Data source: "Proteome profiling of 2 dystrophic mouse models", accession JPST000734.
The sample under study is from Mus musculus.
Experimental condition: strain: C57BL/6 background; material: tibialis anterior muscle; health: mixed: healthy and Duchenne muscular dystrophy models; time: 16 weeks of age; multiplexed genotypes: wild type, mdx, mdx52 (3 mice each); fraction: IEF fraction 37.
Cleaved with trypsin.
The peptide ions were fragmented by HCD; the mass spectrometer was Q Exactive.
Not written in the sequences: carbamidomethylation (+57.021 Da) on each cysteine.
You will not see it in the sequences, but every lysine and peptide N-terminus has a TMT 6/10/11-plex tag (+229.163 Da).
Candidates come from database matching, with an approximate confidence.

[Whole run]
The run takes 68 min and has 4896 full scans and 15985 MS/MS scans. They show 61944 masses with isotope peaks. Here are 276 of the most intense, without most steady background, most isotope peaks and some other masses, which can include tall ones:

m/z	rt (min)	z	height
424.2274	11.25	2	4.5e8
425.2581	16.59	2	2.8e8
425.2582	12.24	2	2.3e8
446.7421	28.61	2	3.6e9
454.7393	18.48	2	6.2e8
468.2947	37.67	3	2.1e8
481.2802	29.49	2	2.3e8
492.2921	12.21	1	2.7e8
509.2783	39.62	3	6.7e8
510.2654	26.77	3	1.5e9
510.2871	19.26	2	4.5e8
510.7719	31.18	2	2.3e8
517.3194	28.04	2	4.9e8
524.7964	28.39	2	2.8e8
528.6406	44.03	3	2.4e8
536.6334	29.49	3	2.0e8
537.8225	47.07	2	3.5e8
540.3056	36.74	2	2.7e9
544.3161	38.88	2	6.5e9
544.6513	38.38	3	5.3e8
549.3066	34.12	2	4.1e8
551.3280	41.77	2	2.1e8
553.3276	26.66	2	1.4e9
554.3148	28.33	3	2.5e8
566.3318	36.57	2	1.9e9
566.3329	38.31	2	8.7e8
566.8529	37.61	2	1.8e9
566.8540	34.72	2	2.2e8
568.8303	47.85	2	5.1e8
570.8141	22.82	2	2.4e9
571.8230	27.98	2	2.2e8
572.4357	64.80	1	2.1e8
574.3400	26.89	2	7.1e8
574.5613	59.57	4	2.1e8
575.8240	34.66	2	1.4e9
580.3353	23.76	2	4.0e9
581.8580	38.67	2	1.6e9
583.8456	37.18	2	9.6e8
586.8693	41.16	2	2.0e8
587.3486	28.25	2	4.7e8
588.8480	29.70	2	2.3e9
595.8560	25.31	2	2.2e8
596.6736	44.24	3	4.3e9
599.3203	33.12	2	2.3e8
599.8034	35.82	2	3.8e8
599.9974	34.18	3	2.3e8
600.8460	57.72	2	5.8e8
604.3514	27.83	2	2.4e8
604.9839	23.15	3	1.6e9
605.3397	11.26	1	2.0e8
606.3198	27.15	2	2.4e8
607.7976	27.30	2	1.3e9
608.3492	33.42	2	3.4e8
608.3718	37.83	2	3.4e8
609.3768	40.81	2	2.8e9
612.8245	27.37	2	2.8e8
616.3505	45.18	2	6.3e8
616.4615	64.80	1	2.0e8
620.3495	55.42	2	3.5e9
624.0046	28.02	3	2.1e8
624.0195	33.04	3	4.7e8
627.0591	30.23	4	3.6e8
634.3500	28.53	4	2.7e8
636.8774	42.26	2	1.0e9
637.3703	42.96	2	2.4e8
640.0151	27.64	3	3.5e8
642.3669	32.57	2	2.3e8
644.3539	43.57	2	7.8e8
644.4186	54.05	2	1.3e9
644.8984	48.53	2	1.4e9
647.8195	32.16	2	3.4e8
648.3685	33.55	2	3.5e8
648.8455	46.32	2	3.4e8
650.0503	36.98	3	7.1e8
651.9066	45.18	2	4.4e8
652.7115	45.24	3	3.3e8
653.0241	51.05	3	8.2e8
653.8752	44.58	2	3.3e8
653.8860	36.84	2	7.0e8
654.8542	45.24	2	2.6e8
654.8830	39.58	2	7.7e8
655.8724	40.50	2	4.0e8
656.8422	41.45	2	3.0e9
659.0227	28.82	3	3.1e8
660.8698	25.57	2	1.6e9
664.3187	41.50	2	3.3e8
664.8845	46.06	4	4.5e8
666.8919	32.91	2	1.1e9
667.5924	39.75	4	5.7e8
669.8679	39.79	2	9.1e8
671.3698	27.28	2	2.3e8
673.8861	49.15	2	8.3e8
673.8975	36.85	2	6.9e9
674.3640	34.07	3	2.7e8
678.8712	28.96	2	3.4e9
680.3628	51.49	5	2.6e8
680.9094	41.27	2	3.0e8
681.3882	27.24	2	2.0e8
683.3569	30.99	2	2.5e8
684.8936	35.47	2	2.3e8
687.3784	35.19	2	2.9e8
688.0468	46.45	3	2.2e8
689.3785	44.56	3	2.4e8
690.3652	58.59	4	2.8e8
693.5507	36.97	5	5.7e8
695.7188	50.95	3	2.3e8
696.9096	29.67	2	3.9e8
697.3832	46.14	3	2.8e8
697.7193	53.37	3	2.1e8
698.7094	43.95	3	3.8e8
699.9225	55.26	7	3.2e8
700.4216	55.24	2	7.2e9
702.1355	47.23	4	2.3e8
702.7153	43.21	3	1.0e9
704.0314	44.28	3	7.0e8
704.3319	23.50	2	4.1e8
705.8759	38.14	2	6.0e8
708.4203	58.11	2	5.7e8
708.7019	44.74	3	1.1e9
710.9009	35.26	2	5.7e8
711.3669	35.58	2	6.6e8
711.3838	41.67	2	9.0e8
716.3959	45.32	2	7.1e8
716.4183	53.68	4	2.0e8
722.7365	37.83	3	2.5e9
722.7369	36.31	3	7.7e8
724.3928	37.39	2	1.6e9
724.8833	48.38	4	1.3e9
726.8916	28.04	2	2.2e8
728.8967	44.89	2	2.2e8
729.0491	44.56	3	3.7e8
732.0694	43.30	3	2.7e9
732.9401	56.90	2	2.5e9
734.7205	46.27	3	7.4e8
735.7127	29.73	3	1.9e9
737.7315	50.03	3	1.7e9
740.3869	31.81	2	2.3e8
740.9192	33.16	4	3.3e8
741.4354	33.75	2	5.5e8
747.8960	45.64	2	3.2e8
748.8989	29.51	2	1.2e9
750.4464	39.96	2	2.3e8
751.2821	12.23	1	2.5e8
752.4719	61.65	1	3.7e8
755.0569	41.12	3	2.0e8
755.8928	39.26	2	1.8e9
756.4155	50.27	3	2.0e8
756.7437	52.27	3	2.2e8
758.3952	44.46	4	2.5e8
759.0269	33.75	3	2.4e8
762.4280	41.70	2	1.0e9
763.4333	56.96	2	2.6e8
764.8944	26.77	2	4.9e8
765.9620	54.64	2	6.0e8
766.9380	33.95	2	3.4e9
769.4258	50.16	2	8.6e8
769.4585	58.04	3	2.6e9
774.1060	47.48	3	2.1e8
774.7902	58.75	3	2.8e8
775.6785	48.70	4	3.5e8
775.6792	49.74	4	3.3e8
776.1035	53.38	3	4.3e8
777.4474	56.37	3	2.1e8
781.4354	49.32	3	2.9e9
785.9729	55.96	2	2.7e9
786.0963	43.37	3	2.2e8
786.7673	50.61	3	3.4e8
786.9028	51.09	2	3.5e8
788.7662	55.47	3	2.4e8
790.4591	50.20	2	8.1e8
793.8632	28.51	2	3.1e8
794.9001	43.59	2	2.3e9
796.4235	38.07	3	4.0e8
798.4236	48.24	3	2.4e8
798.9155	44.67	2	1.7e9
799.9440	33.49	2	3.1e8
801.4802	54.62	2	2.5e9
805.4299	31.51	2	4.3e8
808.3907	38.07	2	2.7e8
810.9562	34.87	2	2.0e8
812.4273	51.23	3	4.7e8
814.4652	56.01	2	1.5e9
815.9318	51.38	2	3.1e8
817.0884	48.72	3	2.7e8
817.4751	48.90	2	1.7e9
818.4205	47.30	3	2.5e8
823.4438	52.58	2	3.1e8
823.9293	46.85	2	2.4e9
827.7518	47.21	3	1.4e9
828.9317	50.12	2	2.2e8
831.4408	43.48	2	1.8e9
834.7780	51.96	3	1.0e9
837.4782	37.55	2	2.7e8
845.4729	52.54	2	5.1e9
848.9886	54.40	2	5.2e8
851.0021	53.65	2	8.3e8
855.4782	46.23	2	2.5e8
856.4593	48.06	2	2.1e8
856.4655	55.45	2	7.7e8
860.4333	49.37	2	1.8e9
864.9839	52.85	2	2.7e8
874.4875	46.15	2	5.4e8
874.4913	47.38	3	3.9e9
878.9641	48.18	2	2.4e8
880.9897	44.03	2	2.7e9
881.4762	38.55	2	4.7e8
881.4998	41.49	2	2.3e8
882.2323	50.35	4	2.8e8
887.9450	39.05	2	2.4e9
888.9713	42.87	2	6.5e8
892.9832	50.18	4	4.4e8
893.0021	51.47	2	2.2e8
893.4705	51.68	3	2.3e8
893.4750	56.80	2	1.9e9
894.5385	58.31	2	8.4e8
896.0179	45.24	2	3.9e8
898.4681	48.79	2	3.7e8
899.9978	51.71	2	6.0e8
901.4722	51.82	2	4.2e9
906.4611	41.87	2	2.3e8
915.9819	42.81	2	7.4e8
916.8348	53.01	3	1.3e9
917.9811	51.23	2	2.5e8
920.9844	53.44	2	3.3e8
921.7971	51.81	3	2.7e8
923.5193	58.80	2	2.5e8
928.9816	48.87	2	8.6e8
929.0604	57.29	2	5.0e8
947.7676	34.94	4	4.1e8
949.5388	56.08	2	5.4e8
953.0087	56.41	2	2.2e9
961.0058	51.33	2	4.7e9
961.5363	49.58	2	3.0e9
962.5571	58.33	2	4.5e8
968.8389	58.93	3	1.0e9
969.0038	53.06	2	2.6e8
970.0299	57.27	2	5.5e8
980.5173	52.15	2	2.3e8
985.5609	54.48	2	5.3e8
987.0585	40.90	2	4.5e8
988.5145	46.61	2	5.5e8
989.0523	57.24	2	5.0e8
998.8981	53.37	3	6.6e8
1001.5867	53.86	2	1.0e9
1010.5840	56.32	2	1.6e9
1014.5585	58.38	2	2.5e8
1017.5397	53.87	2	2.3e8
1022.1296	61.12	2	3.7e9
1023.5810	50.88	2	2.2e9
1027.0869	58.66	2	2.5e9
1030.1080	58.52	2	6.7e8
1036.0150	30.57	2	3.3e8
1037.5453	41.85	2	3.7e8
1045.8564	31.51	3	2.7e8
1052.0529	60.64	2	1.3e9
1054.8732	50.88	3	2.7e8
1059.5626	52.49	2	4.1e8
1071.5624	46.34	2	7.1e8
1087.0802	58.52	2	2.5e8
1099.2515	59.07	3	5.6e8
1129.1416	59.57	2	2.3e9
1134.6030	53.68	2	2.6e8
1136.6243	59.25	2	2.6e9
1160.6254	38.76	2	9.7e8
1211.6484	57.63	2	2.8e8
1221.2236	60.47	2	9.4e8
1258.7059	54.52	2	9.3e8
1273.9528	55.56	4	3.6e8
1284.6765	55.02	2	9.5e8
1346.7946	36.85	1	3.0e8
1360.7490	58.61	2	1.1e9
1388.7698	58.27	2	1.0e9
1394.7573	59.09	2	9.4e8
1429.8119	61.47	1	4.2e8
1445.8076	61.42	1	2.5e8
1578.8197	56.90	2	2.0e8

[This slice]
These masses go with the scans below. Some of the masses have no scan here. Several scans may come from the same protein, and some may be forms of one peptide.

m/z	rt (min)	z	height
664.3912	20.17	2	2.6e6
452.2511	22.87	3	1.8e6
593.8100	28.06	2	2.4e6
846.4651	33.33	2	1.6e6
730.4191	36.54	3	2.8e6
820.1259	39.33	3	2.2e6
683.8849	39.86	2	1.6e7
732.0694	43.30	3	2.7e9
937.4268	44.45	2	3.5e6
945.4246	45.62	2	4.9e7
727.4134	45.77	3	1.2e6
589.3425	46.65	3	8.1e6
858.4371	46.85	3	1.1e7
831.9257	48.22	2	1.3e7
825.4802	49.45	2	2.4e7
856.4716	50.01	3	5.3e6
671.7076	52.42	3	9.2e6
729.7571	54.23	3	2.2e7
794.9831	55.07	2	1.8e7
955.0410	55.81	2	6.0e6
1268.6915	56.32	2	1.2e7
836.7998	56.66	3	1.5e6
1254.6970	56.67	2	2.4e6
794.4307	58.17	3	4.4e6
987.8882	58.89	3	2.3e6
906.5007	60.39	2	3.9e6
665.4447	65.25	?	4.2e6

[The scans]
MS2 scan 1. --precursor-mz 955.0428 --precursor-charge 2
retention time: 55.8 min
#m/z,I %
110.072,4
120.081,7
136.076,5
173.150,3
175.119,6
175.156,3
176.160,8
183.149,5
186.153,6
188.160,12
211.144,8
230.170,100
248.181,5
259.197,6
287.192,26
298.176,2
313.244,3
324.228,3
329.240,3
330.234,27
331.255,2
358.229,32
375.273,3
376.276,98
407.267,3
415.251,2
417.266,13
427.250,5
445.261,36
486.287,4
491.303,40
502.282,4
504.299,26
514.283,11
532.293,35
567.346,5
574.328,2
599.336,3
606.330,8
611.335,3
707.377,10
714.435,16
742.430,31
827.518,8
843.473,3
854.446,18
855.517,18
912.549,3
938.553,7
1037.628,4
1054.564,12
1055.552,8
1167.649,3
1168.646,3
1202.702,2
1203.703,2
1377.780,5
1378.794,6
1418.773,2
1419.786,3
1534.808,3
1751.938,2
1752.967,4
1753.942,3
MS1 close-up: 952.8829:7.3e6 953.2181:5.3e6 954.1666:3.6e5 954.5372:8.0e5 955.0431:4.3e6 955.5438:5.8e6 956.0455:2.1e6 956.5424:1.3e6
Peptide call: GASSPLITVFTDDK
P(correct): 99%
From: BOS complex subunit NOMO1 (Nomo1, Q6GQT9)
Interpreted peaks:
  120.081 immonium F
  183.149 int PL-CO
  211.144 int PL
  230.170 whole tag
  259.197 a1
  287.192 b1
  298.176 int SPL
  324.228 int PLI
  330.234 a2
  358.229 b2
  376.276 y1
  417.266 a3
  427.250 b3-H2O
  445.261 b3
  491.303 y2
  504.299 a4
  514.283 b4-H2O
  532.293 b4
  606.330 y3
  611.335 b5-H2O
  707.377 y4
  714.435 a6
  742.430 b6
  827.518 a7
  854.446 y5
  855.517 b7
  938.553 b8-H2O
  1037.628 b9-H2O
  1054.564 y7
  1167.649 y8
  1168.646 y8 isotope
  1202.702 b10
  1203.703 b10 isotope
  1377.780 y10
  1378.794 y10 isotope
  1418.773 b12
  1419.786 b12 isotope
  1534.808 y12-NH3

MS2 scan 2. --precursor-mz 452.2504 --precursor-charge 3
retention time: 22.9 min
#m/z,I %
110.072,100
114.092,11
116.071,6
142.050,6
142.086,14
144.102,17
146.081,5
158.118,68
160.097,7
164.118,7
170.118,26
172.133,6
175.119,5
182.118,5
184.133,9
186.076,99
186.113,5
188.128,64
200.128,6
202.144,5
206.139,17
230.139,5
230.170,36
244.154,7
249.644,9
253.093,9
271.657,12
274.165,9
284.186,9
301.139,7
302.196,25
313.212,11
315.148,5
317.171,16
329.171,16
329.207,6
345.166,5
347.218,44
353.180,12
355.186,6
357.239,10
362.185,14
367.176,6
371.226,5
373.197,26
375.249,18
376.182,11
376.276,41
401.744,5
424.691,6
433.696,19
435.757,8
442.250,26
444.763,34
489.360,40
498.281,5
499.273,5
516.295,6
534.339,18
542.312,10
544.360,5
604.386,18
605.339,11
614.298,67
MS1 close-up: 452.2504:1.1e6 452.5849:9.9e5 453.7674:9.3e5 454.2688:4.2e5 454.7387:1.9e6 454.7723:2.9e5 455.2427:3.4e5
Peptide call: PDGDHDLK
P(correct): 99%
From: Fructose-bisphosphate aldolase A (Aldoa, P05064) (or a close relative)
Interpreted peaks:
  110.072 immonium H
  230.170 whole tag
  367.176 b5-H2O++
  371.226 y4++
  376.182 b5++
  376.276 y1
  424.691 b6-H2O++
  433.696 b6++
  442.250 b2
  489.360 y2
  499.273 b3
  604.386 y3
  614.298 b4

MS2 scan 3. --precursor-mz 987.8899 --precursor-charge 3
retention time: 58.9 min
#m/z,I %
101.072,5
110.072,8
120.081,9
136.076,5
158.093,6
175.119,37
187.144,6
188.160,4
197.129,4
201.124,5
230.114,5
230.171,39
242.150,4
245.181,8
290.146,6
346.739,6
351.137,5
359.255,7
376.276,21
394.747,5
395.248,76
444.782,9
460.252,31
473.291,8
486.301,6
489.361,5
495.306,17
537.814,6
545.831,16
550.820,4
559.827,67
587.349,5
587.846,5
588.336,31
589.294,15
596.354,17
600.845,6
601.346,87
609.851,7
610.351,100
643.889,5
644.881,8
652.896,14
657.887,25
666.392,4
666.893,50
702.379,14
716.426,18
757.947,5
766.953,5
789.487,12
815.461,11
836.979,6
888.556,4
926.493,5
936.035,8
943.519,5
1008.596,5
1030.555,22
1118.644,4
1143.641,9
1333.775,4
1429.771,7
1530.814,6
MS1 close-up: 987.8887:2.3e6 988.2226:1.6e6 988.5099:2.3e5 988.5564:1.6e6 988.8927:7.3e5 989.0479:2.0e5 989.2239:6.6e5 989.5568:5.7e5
Peptide call: KSDVTETLVTGTQLSQLIEGLDR
P(correct): 99%
From: Neogenin (Neo1, P97798)
Interpreted peaks:
  101.072 immonium Q
  158.093 y1-NH3
  175.119 y1
  201.124 int VT
  230.114 int TQ
  230.171 whole tag
  242.150 int QL
  290.146 y2
  395.248 b3++
  444.782 b4++
  460.252 y4
  486.301 b5-H2O++
  495.306 b5++
  550.820 b6-H2O++
  559.827 b6++
  589.294 y5
  601.346 b7-H2O++
  610.351 b7++
  657.887 b8-H2O++
  666.893 b8++
  702.379 y6
  716.426 b9++
  757.947 b10-H2O++
  766.953 b10++
  789.487 b3
  815.461 y7
  836.979 b12-H2O++
  888.556 b4
  926.493 y8-NH3
  943.519 y8
  1030.555 y9
  1118.644 b6
  1143.641 y10
  1429.771 y13
  1530.814 y14

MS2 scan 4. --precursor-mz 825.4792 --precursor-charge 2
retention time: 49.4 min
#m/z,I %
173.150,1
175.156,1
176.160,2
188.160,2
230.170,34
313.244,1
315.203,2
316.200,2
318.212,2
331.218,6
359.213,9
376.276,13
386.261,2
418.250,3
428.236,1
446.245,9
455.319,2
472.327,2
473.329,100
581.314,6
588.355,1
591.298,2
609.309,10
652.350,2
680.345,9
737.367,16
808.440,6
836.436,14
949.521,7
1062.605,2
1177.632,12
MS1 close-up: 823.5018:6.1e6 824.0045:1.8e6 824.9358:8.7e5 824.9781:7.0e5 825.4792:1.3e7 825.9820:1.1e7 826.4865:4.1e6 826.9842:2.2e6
Peptide call: ESYAGVILDPK
P(correct): 99%
From: Complement C5 (C5, P06684)
Interpreted peaks:
  230.170 whole tag
  331.218 a1
  359.213 b1
  376.276 y1
  418.250 a2
  428.236 b2-H2O
  446.245 b2
  455.319 y2-H2O
  473.329 y2
  581.314 a3
  588.355 y3
  591.298 b3-H2O
  609.309 b3
  652.350 a4
  680.345 b4
  737.367 b5
  808.440 a6
  836.436 b6
  949.521 b7
  1062.605 b8
  1177.632 b9

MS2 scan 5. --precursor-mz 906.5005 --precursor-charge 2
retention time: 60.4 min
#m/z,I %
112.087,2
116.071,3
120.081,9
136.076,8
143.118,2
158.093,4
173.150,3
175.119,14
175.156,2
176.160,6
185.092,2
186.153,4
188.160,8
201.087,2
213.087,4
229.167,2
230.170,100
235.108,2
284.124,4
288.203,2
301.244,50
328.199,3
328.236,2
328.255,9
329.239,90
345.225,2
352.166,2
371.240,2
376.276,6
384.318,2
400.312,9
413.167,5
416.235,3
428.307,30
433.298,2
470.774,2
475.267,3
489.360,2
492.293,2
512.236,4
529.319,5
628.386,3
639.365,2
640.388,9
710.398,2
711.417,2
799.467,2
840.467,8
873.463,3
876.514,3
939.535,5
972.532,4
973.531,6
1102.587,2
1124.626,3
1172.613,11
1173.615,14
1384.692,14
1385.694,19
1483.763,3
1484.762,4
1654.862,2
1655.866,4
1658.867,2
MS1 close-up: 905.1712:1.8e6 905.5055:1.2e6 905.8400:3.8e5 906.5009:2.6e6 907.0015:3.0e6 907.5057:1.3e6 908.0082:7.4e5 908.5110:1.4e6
Peptide call: VVPDAEVYAFFGLR
P(correct): 99%
From: Complement C5 (C5, P06684)
Interpreted peaks:
  112.087 immonium R-NH3
  120.081 immonium F
  136.076 immonium Y
  158.093 y1-NH3
  175.119 y1
  185.092 int PD-CO
  201.087 int AE
  213.087 int PD
  230.170 whole tag
  235.108 int YA
  284.124 int PDA
  288.203 y2
  301.244 a1
  328.199 y3-NH3
  329.239 b1
  345.225 y3
  352.166 int FFG
  400.312 a2
  413.167 int PDAE
  428.307 b2
  475.267 y4-NH3
  492.293 y4
  512.236 int PDAEV
  639.365 y5
  640.388 b4
  710.398 y6
  711.417 b5
  840.467 b6
  873.463 y7
  939.535 b7
  972.532 y8
  1172.613 y10
  1173.615 y10 isotope
  1384.692 y12
  1385.694 y12 isotope
  1483.763 y13
  1484.762 y13 isotope

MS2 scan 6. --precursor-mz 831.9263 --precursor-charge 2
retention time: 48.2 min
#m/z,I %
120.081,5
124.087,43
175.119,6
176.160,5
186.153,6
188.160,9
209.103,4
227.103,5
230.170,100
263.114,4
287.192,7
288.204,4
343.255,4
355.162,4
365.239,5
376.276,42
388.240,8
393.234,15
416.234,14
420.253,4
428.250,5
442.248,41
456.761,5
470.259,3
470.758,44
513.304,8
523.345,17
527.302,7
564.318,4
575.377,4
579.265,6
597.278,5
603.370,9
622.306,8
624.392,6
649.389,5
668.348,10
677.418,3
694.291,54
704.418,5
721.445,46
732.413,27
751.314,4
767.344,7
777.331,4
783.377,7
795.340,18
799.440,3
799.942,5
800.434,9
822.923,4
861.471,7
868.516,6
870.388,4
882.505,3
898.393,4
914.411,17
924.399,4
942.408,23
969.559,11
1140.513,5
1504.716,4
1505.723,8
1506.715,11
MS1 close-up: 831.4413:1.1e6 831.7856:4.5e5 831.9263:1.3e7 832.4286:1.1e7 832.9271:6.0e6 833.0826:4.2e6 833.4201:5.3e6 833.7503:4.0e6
Peptide call: GEM(+31.99)DTFPTFK
P(correct): 90%
From: ATP synthase peripheral stalk subunit F6, mitochondrial (Atp5pf, P97450)
Interpreted peaks:
  120.081 immonium F
  230.170 whole tag
  287.192 b1
  376.276 y1
  388.240 a2
  416.234 b2
  523.345 y2
  579.265 b3
  624.392 y3
  694.291 b4
  704.418 y4-NH3
  721.445 y4
  767.344 a5
  777.331 b5-H2O
  795.340 b5
  822.923 precursor-H2O++
  868.516 y5
  914.411 a6
  924.399 b6-H2O
  942.408 b6
  969.559 y6
  1140.513 b8

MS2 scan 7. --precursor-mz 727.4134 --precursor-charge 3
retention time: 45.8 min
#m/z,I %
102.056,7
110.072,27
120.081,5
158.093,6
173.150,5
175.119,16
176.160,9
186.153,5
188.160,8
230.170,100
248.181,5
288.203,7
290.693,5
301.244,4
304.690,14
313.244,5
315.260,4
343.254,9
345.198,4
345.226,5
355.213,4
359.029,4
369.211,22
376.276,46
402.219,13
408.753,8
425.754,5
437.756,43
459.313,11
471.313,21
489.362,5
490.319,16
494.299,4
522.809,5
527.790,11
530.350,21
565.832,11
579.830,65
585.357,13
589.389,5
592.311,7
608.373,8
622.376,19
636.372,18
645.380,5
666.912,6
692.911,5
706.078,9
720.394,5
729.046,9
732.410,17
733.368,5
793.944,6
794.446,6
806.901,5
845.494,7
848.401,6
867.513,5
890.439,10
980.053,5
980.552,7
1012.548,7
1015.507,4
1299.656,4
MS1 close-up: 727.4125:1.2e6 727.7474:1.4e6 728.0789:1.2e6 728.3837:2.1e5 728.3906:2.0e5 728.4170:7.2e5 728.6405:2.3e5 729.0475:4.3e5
Peptide call: GDKDIGNIISDAM(+15.99)K
P(correct): 99%
From: 60 kDa heat shock protein, mitochondrial (Hspd1, P63038)
Interpreted peaks:
  230.170 whole tag
  376.276 y1
  402.219 b2
  437.756 b4++
  459.313 y2-CH4SO
  494.299 b5++
  522.809 b6++
  530.350 y3-CH4SO
  579.830 b7++
  636.372 b8++
  645.380 y4-CH4SO
  692.911 b9++
  706.078 precursor-CH4SO+++
  732.410 y5-CH4SO
  793.944 b11++
  794.446 b11++ isotope
  845.494 y6-CH4SO

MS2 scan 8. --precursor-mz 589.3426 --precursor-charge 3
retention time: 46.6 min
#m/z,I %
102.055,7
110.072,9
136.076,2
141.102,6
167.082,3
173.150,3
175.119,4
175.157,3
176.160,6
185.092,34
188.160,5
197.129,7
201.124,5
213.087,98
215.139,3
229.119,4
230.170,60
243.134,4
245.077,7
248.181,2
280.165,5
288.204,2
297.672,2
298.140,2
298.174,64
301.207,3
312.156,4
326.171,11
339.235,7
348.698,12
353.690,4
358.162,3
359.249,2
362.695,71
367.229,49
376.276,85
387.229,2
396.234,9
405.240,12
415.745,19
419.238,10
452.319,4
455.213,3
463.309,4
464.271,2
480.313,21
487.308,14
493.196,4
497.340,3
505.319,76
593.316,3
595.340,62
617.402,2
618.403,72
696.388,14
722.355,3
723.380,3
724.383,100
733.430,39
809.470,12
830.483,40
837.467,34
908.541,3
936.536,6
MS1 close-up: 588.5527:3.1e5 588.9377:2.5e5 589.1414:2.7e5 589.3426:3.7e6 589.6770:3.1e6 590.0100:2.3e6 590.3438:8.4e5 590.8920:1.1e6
Peptide call: HIDEIVPDIEK
P(correct): 99%
From: Interferon-induced very large GTPase 1 (Gvin1, Q80SU7)
Interpreted peaks:
  102.055 immonium E
  110.072 immonium H
  185.092 int PD-CO
  197.129 int VP
  201.124 int ID-CO
  213.087 int PD
  215.139 int EI-CO
  229.119 int ID
  230.170 whole tag
  243.134 int EI
  245.077 int DE
  298.174 b3++
  312.156 int VPD
  326.171 int PDI
  339.235 a1
  353.690 b4-H2O++
  358.162 int IDE
  359.249 y1-NH3
  362.695 b4++
  367.229 b1
  376.276 y1
  415.745 y5++
  419.238 b5++
  452.319 a2
  455.213 int PDIE
  480.313 b2
  487.308 y2-H2O
  505.319 y2
  595.340 b3
  618.403 y3
  696.388 a4
  724.383 b4
  733.430 y4
  809.470 a5
  830.483 y5
  837.467 b5
  908.541 a6
  936.536 b6

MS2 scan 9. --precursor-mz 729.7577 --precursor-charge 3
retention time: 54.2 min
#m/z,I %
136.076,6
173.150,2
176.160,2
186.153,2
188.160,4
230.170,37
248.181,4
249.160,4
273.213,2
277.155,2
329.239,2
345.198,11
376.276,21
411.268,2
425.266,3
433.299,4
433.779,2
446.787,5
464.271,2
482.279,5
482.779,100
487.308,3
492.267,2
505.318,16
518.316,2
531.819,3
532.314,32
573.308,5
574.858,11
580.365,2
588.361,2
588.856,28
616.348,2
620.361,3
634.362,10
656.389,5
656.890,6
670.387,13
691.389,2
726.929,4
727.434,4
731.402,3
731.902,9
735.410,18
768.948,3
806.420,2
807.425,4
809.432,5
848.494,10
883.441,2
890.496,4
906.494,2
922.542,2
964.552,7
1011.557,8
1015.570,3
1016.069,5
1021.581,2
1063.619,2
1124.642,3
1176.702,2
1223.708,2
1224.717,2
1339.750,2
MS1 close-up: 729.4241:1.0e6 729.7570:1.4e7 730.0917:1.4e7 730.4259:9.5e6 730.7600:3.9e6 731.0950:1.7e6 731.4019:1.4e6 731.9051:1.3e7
Peptide call: DFKDVIYLTEEK
P(correct): 99%
From: Ubiquitin-protein ligase E3A (Ube3a, O08759)
Interpreted peaks:
  136.076 immonium Y
  230.170 whole tag
  249.160 int IY-CO
  277.155 int IY
  345.198 b1
  376.276 y1
  425.266 b3++
  464.271 a2
  482.779 b4++
  487.308 y2-H2O
  492.267 b2
  505.318 y2
  532.314 b5++
  588.856 b6++
  616.348 y3-H2O
  620.361 int FKD
  634.362 y3
  670.387 b7++
  726.929 b8++
  727.434 b8++ isotope
  735.410 y4
  848.494 y5
  906.494 b11++
  964.552 b4
  1011.557 y6
  1063.619 b5
  1124.642 y7
  1176.702 b6
  1223.708 y8
  1224.717 y8 isotope

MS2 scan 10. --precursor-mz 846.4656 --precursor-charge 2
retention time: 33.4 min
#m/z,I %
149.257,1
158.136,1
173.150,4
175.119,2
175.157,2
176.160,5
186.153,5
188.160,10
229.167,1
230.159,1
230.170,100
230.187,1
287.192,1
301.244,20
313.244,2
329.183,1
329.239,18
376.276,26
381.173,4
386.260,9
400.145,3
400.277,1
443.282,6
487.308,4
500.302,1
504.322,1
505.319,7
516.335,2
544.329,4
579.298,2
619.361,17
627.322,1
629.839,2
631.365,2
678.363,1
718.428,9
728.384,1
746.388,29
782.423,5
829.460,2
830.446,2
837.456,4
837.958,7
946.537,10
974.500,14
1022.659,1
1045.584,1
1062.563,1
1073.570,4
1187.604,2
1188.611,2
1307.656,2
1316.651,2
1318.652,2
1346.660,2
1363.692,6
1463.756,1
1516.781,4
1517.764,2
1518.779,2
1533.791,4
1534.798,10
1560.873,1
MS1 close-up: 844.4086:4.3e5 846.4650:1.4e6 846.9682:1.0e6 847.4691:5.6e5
Peptide call: VGGTSDVEVNEK
P(correct): 99%
From: 60 kDa heat shock protein, mitochondrial (Hspd1, P63038)
Interpreted peaks:
  230.170 whole tag
  301.244 a1
  329.239 b1
  376.276 y1
  386.260 b2
  443.282 b3
  487.308 y2-H2O
  505.319 y2
  516.335 a4
  544.329 b4
  619.361 y3
  631.365 b5
  718.428 y4
  728.384 b6-H2O
  746.388 b6
  829.460 y5-H2O
  830.446 y5-NH3
  837.456 precursor-H2O++
  837.958 precursor-NH3++
  946.537 y6
  974.500 b8
  1073.570 b9
  1187.604 b10
  1188.611 b10 isotope
  1316.651 b11
  1346.660 y11-NH3
  1363.692 y11

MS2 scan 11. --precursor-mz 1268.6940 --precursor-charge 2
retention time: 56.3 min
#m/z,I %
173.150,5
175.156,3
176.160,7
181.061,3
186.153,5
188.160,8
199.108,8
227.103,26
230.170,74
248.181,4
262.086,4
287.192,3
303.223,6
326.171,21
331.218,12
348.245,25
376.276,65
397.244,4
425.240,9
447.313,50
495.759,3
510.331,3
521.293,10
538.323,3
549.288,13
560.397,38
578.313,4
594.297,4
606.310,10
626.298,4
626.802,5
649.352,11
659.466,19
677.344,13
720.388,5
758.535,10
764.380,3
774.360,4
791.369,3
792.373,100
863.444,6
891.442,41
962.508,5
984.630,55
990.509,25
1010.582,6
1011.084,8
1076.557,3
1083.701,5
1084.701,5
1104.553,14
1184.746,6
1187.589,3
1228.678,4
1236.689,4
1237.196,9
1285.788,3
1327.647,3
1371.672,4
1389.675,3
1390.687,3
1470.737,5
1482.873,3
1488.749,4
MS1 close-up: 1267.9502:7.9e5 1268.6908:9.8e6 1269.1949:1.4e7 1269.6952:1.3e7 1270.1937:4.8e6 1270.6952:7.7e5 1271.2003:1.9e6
Peptide call: TW(+31.99)GADVVNM(+15.99)TTVPEVVLAK
P(correct): 90%
From: S-methyl-5'-thioadenosine phosphorylase (Mtap, Q9CQ65)
Interpreted peaks:
  199.108 int PE-CO
  227.103 int PE
  230.170 whole tag
  262.086 int NM(+15.99)
  303.223 a1
  326.171 int VPE
  331.218 b1
  376.276 y1
  425.240 int VPEV
  447.313 y2
  521.293 a2
  538.323 int PEVVL
  549.288 b2
  560.397 y3
  578.313 a3
  606.310 b3
  649.352 a4
  659.466 y4
  677.344 b4
  758.535 y5
  764.380 a5
  774.360 b5-H2O
  792.373 b5
  863.444 a6
  891.442 b6
  984.630 y7
  990.509 b7
  1076.557 a8
  1083.701 y8
  1084.701 y8 isotope
  1104.553 b8
  1184.746 y9
  1187.589 b9-CH4SO
  1236.689 precursor-CH4SO++
  1237.196 precursor-CH4SO++ isotope
  1285.788 y10
  1482.873 y12-CH4SO
  1488.749 b12-CH4SO

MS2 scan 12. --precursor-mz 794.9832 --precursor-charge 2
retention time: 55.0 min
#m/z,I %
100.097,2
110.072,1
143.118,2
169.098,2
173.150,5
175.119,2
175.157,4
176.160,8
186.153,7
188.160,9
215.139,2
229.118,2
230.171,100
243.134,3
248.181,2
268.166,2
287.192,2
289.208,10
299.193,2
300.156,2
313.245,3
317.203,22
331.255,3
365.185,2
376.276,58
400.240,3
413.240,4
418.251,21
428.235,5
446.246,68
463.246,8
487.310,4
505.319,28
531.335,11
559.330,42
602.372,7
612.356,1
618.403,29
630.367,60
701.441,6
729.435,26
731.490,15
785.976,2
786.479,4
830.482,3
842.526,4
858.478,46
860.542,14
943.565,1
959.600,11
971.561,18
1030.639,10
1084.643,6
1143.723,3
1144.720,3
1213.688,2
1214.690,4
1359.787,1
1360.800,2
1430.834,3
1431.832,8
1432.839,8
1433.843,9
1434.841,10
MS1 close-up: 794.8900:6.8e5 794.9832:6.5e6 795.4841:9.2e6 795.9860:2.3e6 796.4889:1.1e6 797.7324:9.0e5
Peptide call: SELAVEILEK
P(correct): 99%
From: Myomesin-1 (Myom1, Q62234)
Interpreted peaks:
  215.139 int EL-CO
  229.118 int VE
  230.171 whole tag
  243.134 int EL
  289.208 a1
  300.156 int AVE
  317.203 b1
  376.276 y1
  413.240 int ELAV
  418.251 a2
  428.235 b2-H2O
  446.246 b2
  487.310 y2-H2O
  505.319 y2
  531.335 a3
  559.330 b3
  602.372 a4
  612.356 b4-H2O
  618.403 y3
  630.367 b4
  701.441 a5
  729.435 b5
  731.490 y4
  785.976 precursor-H2O++
  830.482 a6
  842.526 y5-H2O
  858.478 b6
  943.565 a7
  959.600 y6
  971.561 b7
  1030.639 y7
  1084.643 b8
  1143.723 y8
  1144.720 y8 isotope
  1213.688 b9

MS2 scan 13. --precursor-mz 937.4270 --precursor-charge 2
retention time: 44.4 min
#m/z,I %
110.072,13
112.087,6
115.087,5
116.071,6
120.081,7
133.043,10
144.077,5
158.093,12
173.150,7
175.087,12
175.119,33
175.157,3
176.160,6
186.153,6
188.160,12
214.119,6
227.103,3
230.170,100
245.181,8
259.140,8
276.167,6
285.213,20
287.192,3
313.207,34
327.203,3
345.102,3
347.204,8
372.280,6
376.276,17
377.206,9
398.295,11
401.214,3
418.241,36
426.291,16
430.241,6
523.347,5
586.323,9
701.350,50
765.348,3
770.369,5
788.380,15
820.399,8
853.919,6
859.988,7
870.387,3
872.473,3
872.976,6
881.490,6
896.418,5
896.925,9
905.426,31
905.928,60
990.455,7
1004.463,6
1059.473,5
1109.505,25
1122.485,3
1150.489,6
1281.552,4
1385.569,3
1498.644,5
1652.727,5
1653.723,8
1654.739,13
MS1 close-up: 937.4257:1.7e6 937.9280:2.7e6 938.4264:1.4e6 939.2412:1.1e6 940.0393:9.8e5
Peptide call: M(+15.99)LCDSW(+15.99)CIEAATR
P(correct): 75%
From: Very long-chain specific acyl-CoA dehydrogenase, mitochondrial (Acadvl, P50544), if the peptide is right
Interpreted peaks:
  112.087 immonium R-NH3
  133.043 immonium C(cam)
  158.093 y1-NH3
  175.119 y1
  230.170 whole tag
  259.140 y2-NH3
  276.167 y2
  347.204 y3
  377.206 b1
  401.214 y4-NH3
  418.241 y4
  426.291 b2-CH4SO
  586.323 b3-CH4SO
  701.350 b4-CH4SO
  765.348 b4
  788.380 b5-CH4SO
  820.399 y7
  905.426 precursor-CH4SO++
  905.928 precursor-CH4SO++ isotope
  990.455 b6-CH4SO
  1004.463 y8-H2O
  1109.505 y9
  1150.489 b7-CH4SO

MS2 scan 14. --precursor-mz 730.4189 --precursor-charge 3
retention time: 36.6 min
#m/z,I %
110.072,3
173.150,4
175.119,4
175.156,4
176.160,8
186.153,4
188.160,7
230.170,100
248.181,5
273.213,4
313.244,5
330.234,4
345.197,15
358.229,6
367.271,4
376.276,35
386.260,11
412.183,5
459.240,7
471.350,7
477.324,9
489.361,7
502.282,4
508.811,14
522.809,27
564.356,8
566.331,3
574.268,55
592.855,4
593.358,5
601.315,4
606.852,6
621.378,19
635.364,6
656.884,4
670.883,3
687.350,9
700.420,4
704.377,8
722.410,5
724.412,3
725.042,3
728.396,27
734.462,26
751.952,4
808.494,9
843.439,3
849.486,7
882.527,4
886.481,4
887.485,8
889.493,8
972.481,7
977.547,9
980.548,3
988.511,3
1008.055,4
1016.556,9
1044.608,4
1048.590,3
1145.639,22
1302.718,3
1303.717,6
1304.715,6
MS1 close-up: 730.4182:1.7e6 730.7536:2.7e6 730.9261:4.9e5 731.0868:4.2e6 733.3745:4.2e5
Peptide call: DNDLKPAGADLGSTK
P(correct): 99%
From: Protein C3orf33 homolog (Q8BN57)
Interpreted peaks:
  230.170 whole tag
  345.197 b1
  376.276 y1
  412.183 int PAGAD
  459.240 b2
  471.350 int LK
  477.324 y2
  522.809 b5++
  564.356 y3
  574.268 b3
  606.852 b7++
  621.378 y4
  635.364 b8++
  670.883 b9++
  687.350 b4
  700.420 int NDLK
  724.412 precursor-H2O+++
  728.396 b10++
  734.462 y5
  751.952 y11++
  808.494 y12++
  849.486 y6
  977.547 y8
  1044.608 b5
  1048.590 y9
  1145.639 y10

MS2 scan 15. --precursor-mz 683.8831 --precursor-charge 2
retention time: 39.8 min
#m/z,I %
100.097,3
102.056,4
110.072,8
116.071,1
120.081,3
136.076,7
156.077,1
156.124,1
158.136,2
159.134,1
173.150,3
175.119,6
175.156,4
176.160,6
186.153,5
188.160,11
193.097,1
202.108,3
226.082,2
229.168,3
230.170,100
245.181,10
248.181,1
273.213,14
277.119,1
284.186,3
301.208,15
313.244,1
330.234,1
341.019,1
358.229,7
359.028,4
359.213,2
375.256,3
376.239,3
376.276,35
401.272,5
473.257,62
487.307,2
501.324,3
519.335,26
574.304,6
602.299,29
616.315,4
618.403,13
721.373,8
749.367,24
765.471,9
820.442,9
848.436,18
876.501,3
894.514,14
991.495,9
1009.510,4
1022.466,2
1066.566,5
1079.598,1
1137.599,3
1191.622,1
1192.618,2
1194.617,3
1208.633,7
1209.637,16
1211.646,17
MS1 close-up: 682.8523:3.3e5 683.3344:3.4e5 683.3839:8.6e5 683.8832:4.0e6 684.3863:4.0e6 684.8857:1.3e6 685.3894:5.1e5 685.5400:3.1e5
Peptide call: AGDEFVE(+14.02)K
P(correct): 90%
From: Hydroxyacyl-coenzyme A dehydrogenase, mitochondrial (Hadh, Q61425)
Interpreted peaks:
  102.056 immonium E
  120.081 immonium F
  230.170 whole tag
  273.213 a1
  277.119 int EF
  301.208 b1
  330.234 a2
  358.229 b2
  376.276 y1
  473.257 b3
  501.324 y2-H2O
  519.335 y2
  574.304 a4
  602.299 b4
  618.403 y3
  721.373 a5
  749.367 b5
  765.471 y4
  820.442 a6
  848.436 b6
  876.501 y5-H2O
  894.514 y5
  991.495 b7
  1066.566 y7

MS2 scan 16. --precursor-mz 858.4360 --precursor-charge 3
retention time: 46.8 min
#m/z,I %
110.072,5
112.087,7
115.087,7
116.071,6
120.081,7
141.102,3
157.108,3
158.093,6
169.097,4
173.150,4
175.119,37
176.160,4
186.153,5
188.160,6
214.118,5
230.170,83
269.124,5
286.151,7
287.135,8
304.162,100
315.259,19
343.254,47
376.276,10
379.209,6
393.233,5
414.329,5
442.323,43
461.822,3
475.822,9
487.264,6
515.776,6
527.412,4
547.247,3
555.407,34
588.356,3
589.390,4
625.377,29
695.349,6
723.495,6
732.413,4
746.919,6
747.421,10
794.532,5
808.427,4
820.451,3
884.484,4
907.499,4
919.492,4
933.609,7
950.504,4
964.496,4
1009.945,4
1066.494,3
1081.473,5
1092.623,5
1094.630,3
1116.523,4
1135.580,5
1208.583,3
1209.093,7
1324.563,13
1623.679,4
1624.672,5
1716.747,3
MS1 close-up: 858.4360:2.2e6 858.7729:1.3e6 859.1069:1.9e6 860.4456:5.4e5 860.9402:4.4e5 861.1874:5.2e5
Peptide call: LVLPAARPSDGGEFQCVAGDER
P(correct): 99%
From: Obscurin-like protein 1 (Obsl1, D3YYU8)
Interpreted peaks:
  112.087 immonium R-NH3
  120.081 immonium F
  141.102 int PA-CO
  157.108 y1-H2O
  158.093 y1-NH3
  169.097 int PA
  175.119 y1
  230.170 whole tag
  286.151 y2-H2O
  287.135 y2-NH3
  304.162 y2
  315.259 a1
  343.254 b1
  414.329 a2
  442.323 b2
  475.822 b7++
  527.412 a3
  547.247 y5
  555.407 b3
  625.377 b10++
  723.495 b5
  746.919 b13++
  747.421 b13++ isotope
  794.532 b6
  820.451 b14++
  884.484 b15++
  933.609 b7-NH3
  964.496 b16++
  1009.945 y19++
  1066.494 y20++
  1081.473 y9
  1135.580 b20++
  1324.563 y12
  1623.679 y15
  1624.672 y15 isotope

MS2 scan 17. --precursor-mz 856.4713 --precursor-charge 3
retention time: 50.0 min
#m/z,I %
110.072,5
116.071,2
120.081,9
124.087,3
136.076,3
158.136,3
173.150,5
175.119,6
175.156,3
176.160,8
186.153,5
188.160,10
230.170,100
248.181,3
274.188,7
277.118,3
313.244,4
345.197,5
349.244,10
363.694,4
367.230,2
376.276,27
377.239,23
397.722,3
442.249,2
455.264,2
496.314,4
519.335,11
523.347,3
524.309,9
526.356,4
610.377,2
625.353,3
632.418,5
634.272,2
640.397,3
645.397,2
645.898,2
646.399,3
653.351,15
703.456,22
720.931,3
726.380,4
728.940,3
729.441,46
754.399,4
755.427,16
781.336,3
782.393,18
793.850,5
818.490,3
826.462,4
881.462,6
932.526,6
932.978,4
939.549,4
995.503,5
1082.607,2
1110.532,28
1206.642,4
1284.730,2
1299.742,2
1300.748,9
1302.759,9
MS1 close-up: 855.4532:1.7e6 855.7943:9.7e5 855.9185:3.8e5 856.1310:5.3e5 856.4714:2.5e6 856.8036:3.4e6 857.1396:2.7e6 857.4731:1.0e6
Peptide call: FFEEVNDPAKNDALE(+14.02)K
P(correct): 90%
From: Very long-chain specific acyl-CoA dehydrogenase, mitochondrial (Acadvl, P50544)
Interpreted peaks:
  120.081 immonium F
  230.170 whole tag
  277.118 int FE
  349.244 a1
  376.276 y1
  377.239 b1
  496.314 a2
  519.335 y2
  524.309 b2
  526.356 int PAK
  625.353 a3
  632.418 y3
  640.397 int PAKN
  645.397 y7++
  645.898 y7++ isotope
  646.399 y7++ 2nd isotope
  653.351 b3
  703.456 y4
  720.931 y9-NH3++
  729.441 y9++
  754.399 a4
  755.427 int PAKND
  782.393 b4
  818.490 y5
  826.462 int PAKNDA
  881.462 b5
  932.526 y6
  932.978 b12++
  995.503 b6
  1110.532 b7

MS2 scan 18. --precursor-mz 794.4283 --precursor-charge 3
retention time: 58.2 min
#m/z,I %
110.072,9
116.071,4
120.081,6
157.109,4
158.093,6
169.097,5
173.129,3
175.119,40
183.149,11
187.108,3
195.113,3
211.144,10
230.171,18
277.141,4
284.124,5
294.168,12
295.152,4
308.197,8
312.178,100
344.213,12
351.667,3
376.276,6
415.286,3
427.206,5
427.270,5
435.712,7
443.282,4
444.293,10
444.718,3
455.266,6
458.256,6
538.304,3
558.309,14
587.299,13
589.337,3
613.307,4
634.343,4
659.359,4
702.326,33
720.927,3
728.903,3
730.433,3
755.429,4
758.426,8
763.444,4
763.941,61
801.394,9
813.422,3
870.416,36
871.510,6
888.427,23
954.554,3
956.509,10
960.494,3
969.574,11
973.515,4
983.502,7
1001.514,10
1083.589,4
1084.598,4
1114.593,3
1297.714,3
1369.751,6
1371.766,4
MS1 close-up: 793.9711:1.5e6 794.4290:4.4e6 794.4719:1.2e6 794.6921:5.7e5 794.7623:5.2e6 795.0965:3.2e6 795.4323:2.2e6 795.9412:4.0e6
Peptide call: NNEDVSIIPPLFTVSVDHR
P(correct): 99%
From: Translocon-associated protein subunit delta (Ssr4, Q62186)
Interpreted peaks:
  110.072 immonium H
  120.081 immonium F
  157.109 y1-H2O
  158.093 y1-NH3
  169.097 int VS-H2O
  175.119 y1
  183.149 int IP-CO
  187.108 int VS
  195.113 int PP
  211.144 int IP
  230.171 whole tag
  294.168 y2-H2O
  295.152 y2-NH3
  308.197 int IPP
  312.178 y2
  344.213 b1
  427.206 y3
  455.266 int PPLF
  458.256 b2
  587.299 b3
  613.307 y5
  634.343 y11++
  702.326 b4
  801.394 b5
  813.422 y7
  870.416 b6-H2O
  888.427 b6
  960.494 y8
  973.515 a7
  983.502 b7-H2O
  1001.514 b7
  1114.593 b8

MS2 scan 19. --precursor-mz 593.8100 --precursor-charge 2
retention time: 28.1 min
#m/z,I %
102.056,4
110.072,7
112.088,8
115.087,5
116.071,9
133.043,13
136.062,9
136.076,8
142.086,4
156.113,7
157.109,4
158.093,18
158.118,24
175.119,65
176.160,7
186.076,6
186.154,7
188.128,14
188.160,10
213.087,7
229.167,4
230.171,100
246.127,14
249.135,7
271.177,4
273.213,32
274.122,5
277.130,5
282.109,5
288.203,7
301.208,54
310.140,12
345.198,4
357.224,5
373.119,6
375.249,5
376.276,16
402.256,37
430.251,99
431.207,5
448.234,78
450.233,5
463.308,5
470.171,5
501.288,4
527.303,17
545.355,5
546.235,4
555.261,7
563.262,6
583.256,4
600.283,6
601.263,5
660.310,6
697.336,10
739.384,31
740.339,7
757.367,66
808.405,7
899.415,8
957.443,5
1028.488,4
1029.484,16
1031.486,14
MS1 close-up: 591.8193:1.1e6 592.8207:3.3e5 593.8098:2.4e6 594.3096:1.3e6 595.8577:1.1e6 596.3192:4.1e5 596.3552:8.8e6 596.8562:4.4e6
Peptide call: AEPPDCLR
P(correct): 99%
From: Maestro heat-like repeat-containing protein family member 1 (Mroh1, E0CZ22)
Interpreted peaks:
  102.056 immonium E
  112.088 immonium R-NH3
  133.043 immonium C(cam)
  157.109 y1-H2O
  158.093 y1-NH3
  175.119 y1
  213.087 int PD
  230.171 whole tag
  246.127 int CL-CO
  271.177 y2-NH3
  273.213 a1
  274.122 int CL
  288.203 y2
  301.208 b1
  310.140 int PPD
  373.119 int PDC
  402.256 a2
  430.251 b2
  431.207 y3-NH3
  448.234 y3
  470.171 int PPDC
  527.303 b3
  546.235 y4-NH3
  563.262 y4
  583.256 int PPDCL
  660.310 y5
  739.384 b5
  740.339 y6-NH3
  757.367 y6
  899.415 b6

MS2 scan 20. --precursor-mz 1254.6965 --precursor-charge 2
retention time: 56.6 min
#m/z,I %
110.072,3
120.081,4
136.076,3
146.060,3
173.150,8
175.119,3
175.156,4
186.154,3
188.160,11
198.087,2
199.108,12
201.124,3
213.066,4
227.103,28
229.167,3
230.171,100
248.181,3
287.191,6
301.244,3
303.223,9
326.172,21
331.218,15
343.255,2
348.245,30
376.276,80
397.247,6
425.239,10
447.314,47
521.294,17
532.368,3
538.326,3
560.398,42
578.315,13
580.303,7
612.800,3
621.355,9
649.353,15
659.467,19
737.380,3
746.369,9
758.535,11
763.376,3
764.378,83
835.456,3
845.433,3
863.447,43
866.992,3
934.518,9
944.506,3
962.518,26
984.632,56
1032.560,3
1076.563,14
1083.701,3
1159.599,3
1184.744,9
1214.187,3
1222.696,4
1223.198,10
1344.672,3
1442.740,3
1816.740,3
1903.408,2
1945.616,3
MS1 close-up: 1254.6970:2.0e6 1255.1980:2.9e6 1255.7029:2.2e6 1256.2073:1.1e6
Compared with scan 11, the neutral mass is about 27.99 Da lighter. Recurring here: scan 11's y1, y2, y3, y4, y5, y7, y8 and y9. Shifted by that mass: scan 11's b2 to 521.294, b3 to 578.315, b4 to 649.353, b5 to 764.378, b6 to 863.447.
Peptide call: TW(+3.99)GADVVNM(+15.99)TTVPEVVLAK
P(correct): 90%
From: S-methyl-5'-thioadenosine phosphorylase (Mtap, Q9CQ65)
Interpreted peaks:
  199.108 int PE-CO
  201.124 int TV
  227.103 int PE
  230.171 whole tag
  303.223 a1
  326.172 int VPE
  331.218 b1
  376.276 y1
  425.239 int VPEV
  447.314 y2
  521.294 b2
  538.326 int PEVVL
  560.398 y3
  578.315 b3
  621.355 a4
  649.353 b4
  659.467 y4
  746.369 b5-H2O
  758.535 y5
  764.378 b5
  835.456 a6
  845.433 b6-H2O
  863.447 b6
  934.518 a7
  944.506 b7-H2O
  962.518 b7
  984.632 y7
  1076.563 b8
  1083.701 y8
  1159.599 b9-CH4SO
  1184.744 y9
  1222.696 precursor-CH4SO++
  1223.198 precursor-CH4SO++ isotope

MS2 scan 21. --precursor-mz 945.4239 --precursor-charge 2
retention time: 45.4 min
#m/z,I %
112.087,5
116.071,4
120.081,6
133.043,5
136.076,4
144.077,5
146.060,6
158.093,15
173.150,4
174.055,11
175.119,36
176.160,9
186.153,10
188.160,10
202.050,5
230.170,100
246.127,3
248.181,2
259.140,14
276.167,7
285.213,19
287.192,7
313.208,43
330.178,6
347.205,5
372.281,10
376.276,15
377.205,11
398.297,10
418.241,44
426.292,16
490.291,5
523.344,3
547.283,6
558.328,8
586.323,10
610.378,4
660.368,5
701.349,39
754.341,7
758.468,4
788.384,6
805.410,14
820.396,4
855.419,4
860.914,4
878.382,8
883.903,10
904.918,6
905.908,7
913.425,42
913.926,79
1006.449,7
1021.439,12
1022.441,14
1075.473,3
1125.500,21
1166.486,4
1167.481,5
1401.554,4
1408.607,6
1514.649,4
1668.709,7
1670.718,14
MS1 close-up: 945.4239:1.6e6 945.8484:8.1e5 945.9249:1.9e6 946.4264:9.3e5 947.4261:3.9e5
Peptide call: M(+15.99)LCDSW(+31.99)CIEAATR
P(correct): 90%
From: Very long-chain specific acyl-CoA dehydrogenase, mitochondrial (Acadvl, P50544)
Interpreted peaks:
  112.087 immonium R-NH3
  133.043 immonium C(cam)
  158.093 y1-NH3
  175.119 y1
  230.170 whole tag
  259.140 y2-NH3
  276.167 y2
  330.178 y3-NH3
  347.205 y3
  377.205 b1
  418.241 y4
  426.292 b2-CH4SO
  490.291 b2
  547.283 y5
  586.323 b3-CH4SO
  660.368 y6
  701.349 b4-CH4SO
  788.384 b5-CH4SO
  820.396 y7
  913.425 precursor-CH4SO++
  913.926 precursor-CH4SO++ isotope
  1006.449 b6-CH4SO
  1021.439 y8-NH3
  1022.441 y8-NH3 isotope
  1125.500 y9
  1166.486 b7-CH4SO
  1167.481 b7-CH4SO isotope
  1408.607 b9-CH4SO

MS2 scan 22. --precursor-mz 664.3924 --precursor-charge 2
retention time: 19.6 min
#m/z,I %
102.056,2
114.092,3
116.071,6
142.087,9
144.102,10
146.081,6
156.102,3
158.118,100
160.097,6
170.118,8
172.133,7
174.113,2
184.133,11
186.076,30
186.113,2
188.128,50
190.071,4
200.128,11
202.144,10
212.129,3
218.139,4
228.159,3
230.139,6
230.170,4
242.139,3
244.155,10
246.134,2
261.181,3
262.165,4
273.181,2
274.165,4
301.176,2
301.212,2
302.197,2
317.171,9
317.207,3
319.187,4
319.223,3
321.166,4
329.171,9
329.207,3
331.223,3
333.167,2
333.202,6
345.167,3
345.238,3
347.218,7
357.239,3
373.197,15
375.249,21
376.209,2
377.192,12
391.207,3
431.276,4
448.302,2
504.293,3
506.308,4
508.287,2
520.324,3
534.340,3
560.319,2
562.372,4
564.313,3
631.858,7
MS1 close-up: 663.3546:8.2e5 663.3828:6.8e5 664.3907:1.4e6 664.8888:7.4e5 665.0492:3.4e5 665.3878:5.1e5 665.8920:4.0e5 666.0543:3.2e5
Peptide call: none found

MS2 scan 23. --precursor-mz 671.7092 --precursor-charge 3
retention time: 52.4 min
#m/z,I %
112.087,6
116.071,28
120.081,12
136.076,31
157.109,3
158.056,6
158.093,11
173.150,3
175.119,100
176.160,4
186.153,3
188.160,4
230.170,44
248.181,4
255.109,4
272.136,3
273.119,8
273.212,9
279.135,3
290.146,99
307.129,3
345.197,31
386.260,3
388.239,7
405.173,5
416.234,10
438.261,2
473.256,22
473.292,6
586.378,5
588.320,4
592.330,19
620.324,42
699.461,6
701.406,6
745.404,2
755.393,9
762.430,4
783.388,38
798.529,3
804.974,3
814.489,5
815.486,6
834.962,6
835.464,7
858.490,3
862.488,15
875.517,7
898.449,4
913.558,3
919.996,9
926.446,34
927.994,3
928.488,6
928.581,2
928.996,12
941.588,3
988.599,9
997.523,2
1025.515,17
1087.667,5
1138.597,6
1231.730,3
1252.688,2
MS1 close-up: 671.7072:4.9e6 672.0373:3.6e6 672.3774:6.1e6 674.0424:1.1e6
Peptide call: DAGFYE(+14.02)VILKDDR
P(correct): 90%
From: Myomesin-1 (Myom1, Q62234)
Interpreted peaks:
  112.087 immonium R-NH3
  120.081 immonium F
  136.076 immonium Y
  157.109 y1-H2O
  158.093 y1-NH3
  175.119 y1
  230.170 whole tag
  272.136 y2-H2O
  273.119 y2-NH3
  279.135 int YE(+14.02)-CO
  290.146 y2
  307.129 int YE(+14.02)
  345.197 b1
  388.239 a2
  405.173 y3
  416.234 b2
  438.261 y5++
  473.256 b3
  473.292 int KD
  586.378 int LKD
  588.320 int KDD
  592.330 a4
  620.324 b4
  699.461 int ILKD
  701.406 int LKDD
  745.404 y4-NH3
  755.393 a5
  762.430 y4
  783.388 b5
  804.974 b10++
  834.962 y12++
  835.464 y12++ isotope
  858.490 y5-NH3
  862.488 b11++
  875.517 y5
  898.449 a6
  919.996 b12++
  926.446 b6
  988.599 y6
  997.523 a7
  1025.515 b7
  1087.667 y7
  1138.597 b8

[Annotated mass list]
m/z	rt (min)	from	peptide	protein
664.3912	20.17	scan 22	unknown	-
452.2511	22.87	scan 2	PDGDHDLK	Aldoa (or a close relative)
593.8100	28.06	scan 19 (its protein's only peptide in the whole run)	AEPPDCLR	Mroh1 (rests on one peptide)
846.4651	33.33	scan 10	VGGTSDVEVNEK	Hspd1
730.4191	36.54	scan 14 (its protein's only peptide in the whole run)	DNDLKPAGADLGSTK	Protein C3orf33 homolog (Q8BN57) (rests on one peptide)
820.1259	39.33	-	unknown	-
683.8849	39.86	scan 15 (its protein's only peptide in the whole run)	AGDEFVE(+14.02)K	Hadh (rests on one peptide)
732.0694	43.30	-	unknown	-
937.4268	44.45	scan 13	M(+15.99)LCDSW(+15.99)CIEAATR (uncertain)	Acadvl, if the peptide is right
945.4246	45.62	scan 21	M(+15.99)LCDSW(+31.99)CIEAATR	Acadvl
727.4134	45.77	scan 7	GDKDIGNIISDAM(+15.99)K	Hspd1
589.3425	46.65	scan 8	HIDEIVPDIEK	Gvin1
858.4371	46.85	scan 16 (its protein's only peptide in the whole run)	LVLPAARPSDGGEFQCVAGDER	Obsl1 (rests on one peptide)
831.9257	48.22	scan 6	GEM(+31.99)DTFPTFK	Atp5pf
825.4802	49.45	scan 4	ESYAGVILDPK	C5
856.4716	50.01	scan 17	FFEEVNDPAKNDALE(+14.02)K	Acadvl
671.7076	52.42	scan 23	DAGFYE(+14.02)VILKDDR	Myom1
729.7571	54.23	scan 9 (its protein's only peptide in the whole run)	DFKDVIYLTEEK	Ube3a (rests on one peptide)
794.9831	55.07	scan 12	SELAVEILEK	Myom1
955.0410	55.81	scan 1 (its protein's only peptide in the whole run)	GASSPLITVFTDDK	Nomo1 (rests on one peptide)
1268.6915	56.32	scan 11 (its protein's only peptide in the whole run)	TW(+31.99)GADVVNM(+15.99)TTVPEVVLAK	Mtap (rests on one peptide)
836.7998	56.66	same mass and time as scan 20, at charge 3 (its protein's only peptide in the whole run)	TW(+3.99)GADVVNM(+15.99)TTVPEVVLAK	Mtap (rests on one peptide)
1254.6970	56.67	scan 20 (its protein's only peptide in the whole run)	TW(+3.99)GADVVNM(+15.99)TTVPEVVLAK	Mtap (rests on one peptide)
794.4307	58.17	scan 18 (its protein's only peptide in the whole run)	NNEDVSIIPPLFTVSVDHR	Ssr4 (rests on one peptide)
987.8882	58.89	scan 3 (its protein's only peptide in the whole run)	KSDVTETLVTGTQLSQLIEGLDR	Neo1 (rests on one peptide)
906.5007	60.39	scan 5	VVPDAEVYAFFGLR	C5
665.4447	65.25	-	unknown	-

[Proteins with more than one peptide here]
- Scans 4 and 5: 2 peptides of Complement C5 (C5, P06684). These scans cover residues 259-272 and 941-951 of its 1680 residues.
- Scans 7 and 10: 2 peptides of 60 kDa heat shock protein, mitochondrial (Hspd1, P63038). These scans cover residues 178-191 and 406-417 of its 573 residues.
- Scans 12 and 23: 2 peptides of Myomesin-1 (Myom1, Q62234). These scans cover residues 1230-1239 and 1404-1416 of its 1667 residues.
- Scans 17 and 21: 2 peptides of Very long-chain specific acyl-CoA dehydrogenase, mitochondrial (Acadvl, P50544). These scans cover residues 113-128 and 602-614 of its 656 residues. Scan 13 may belong here too.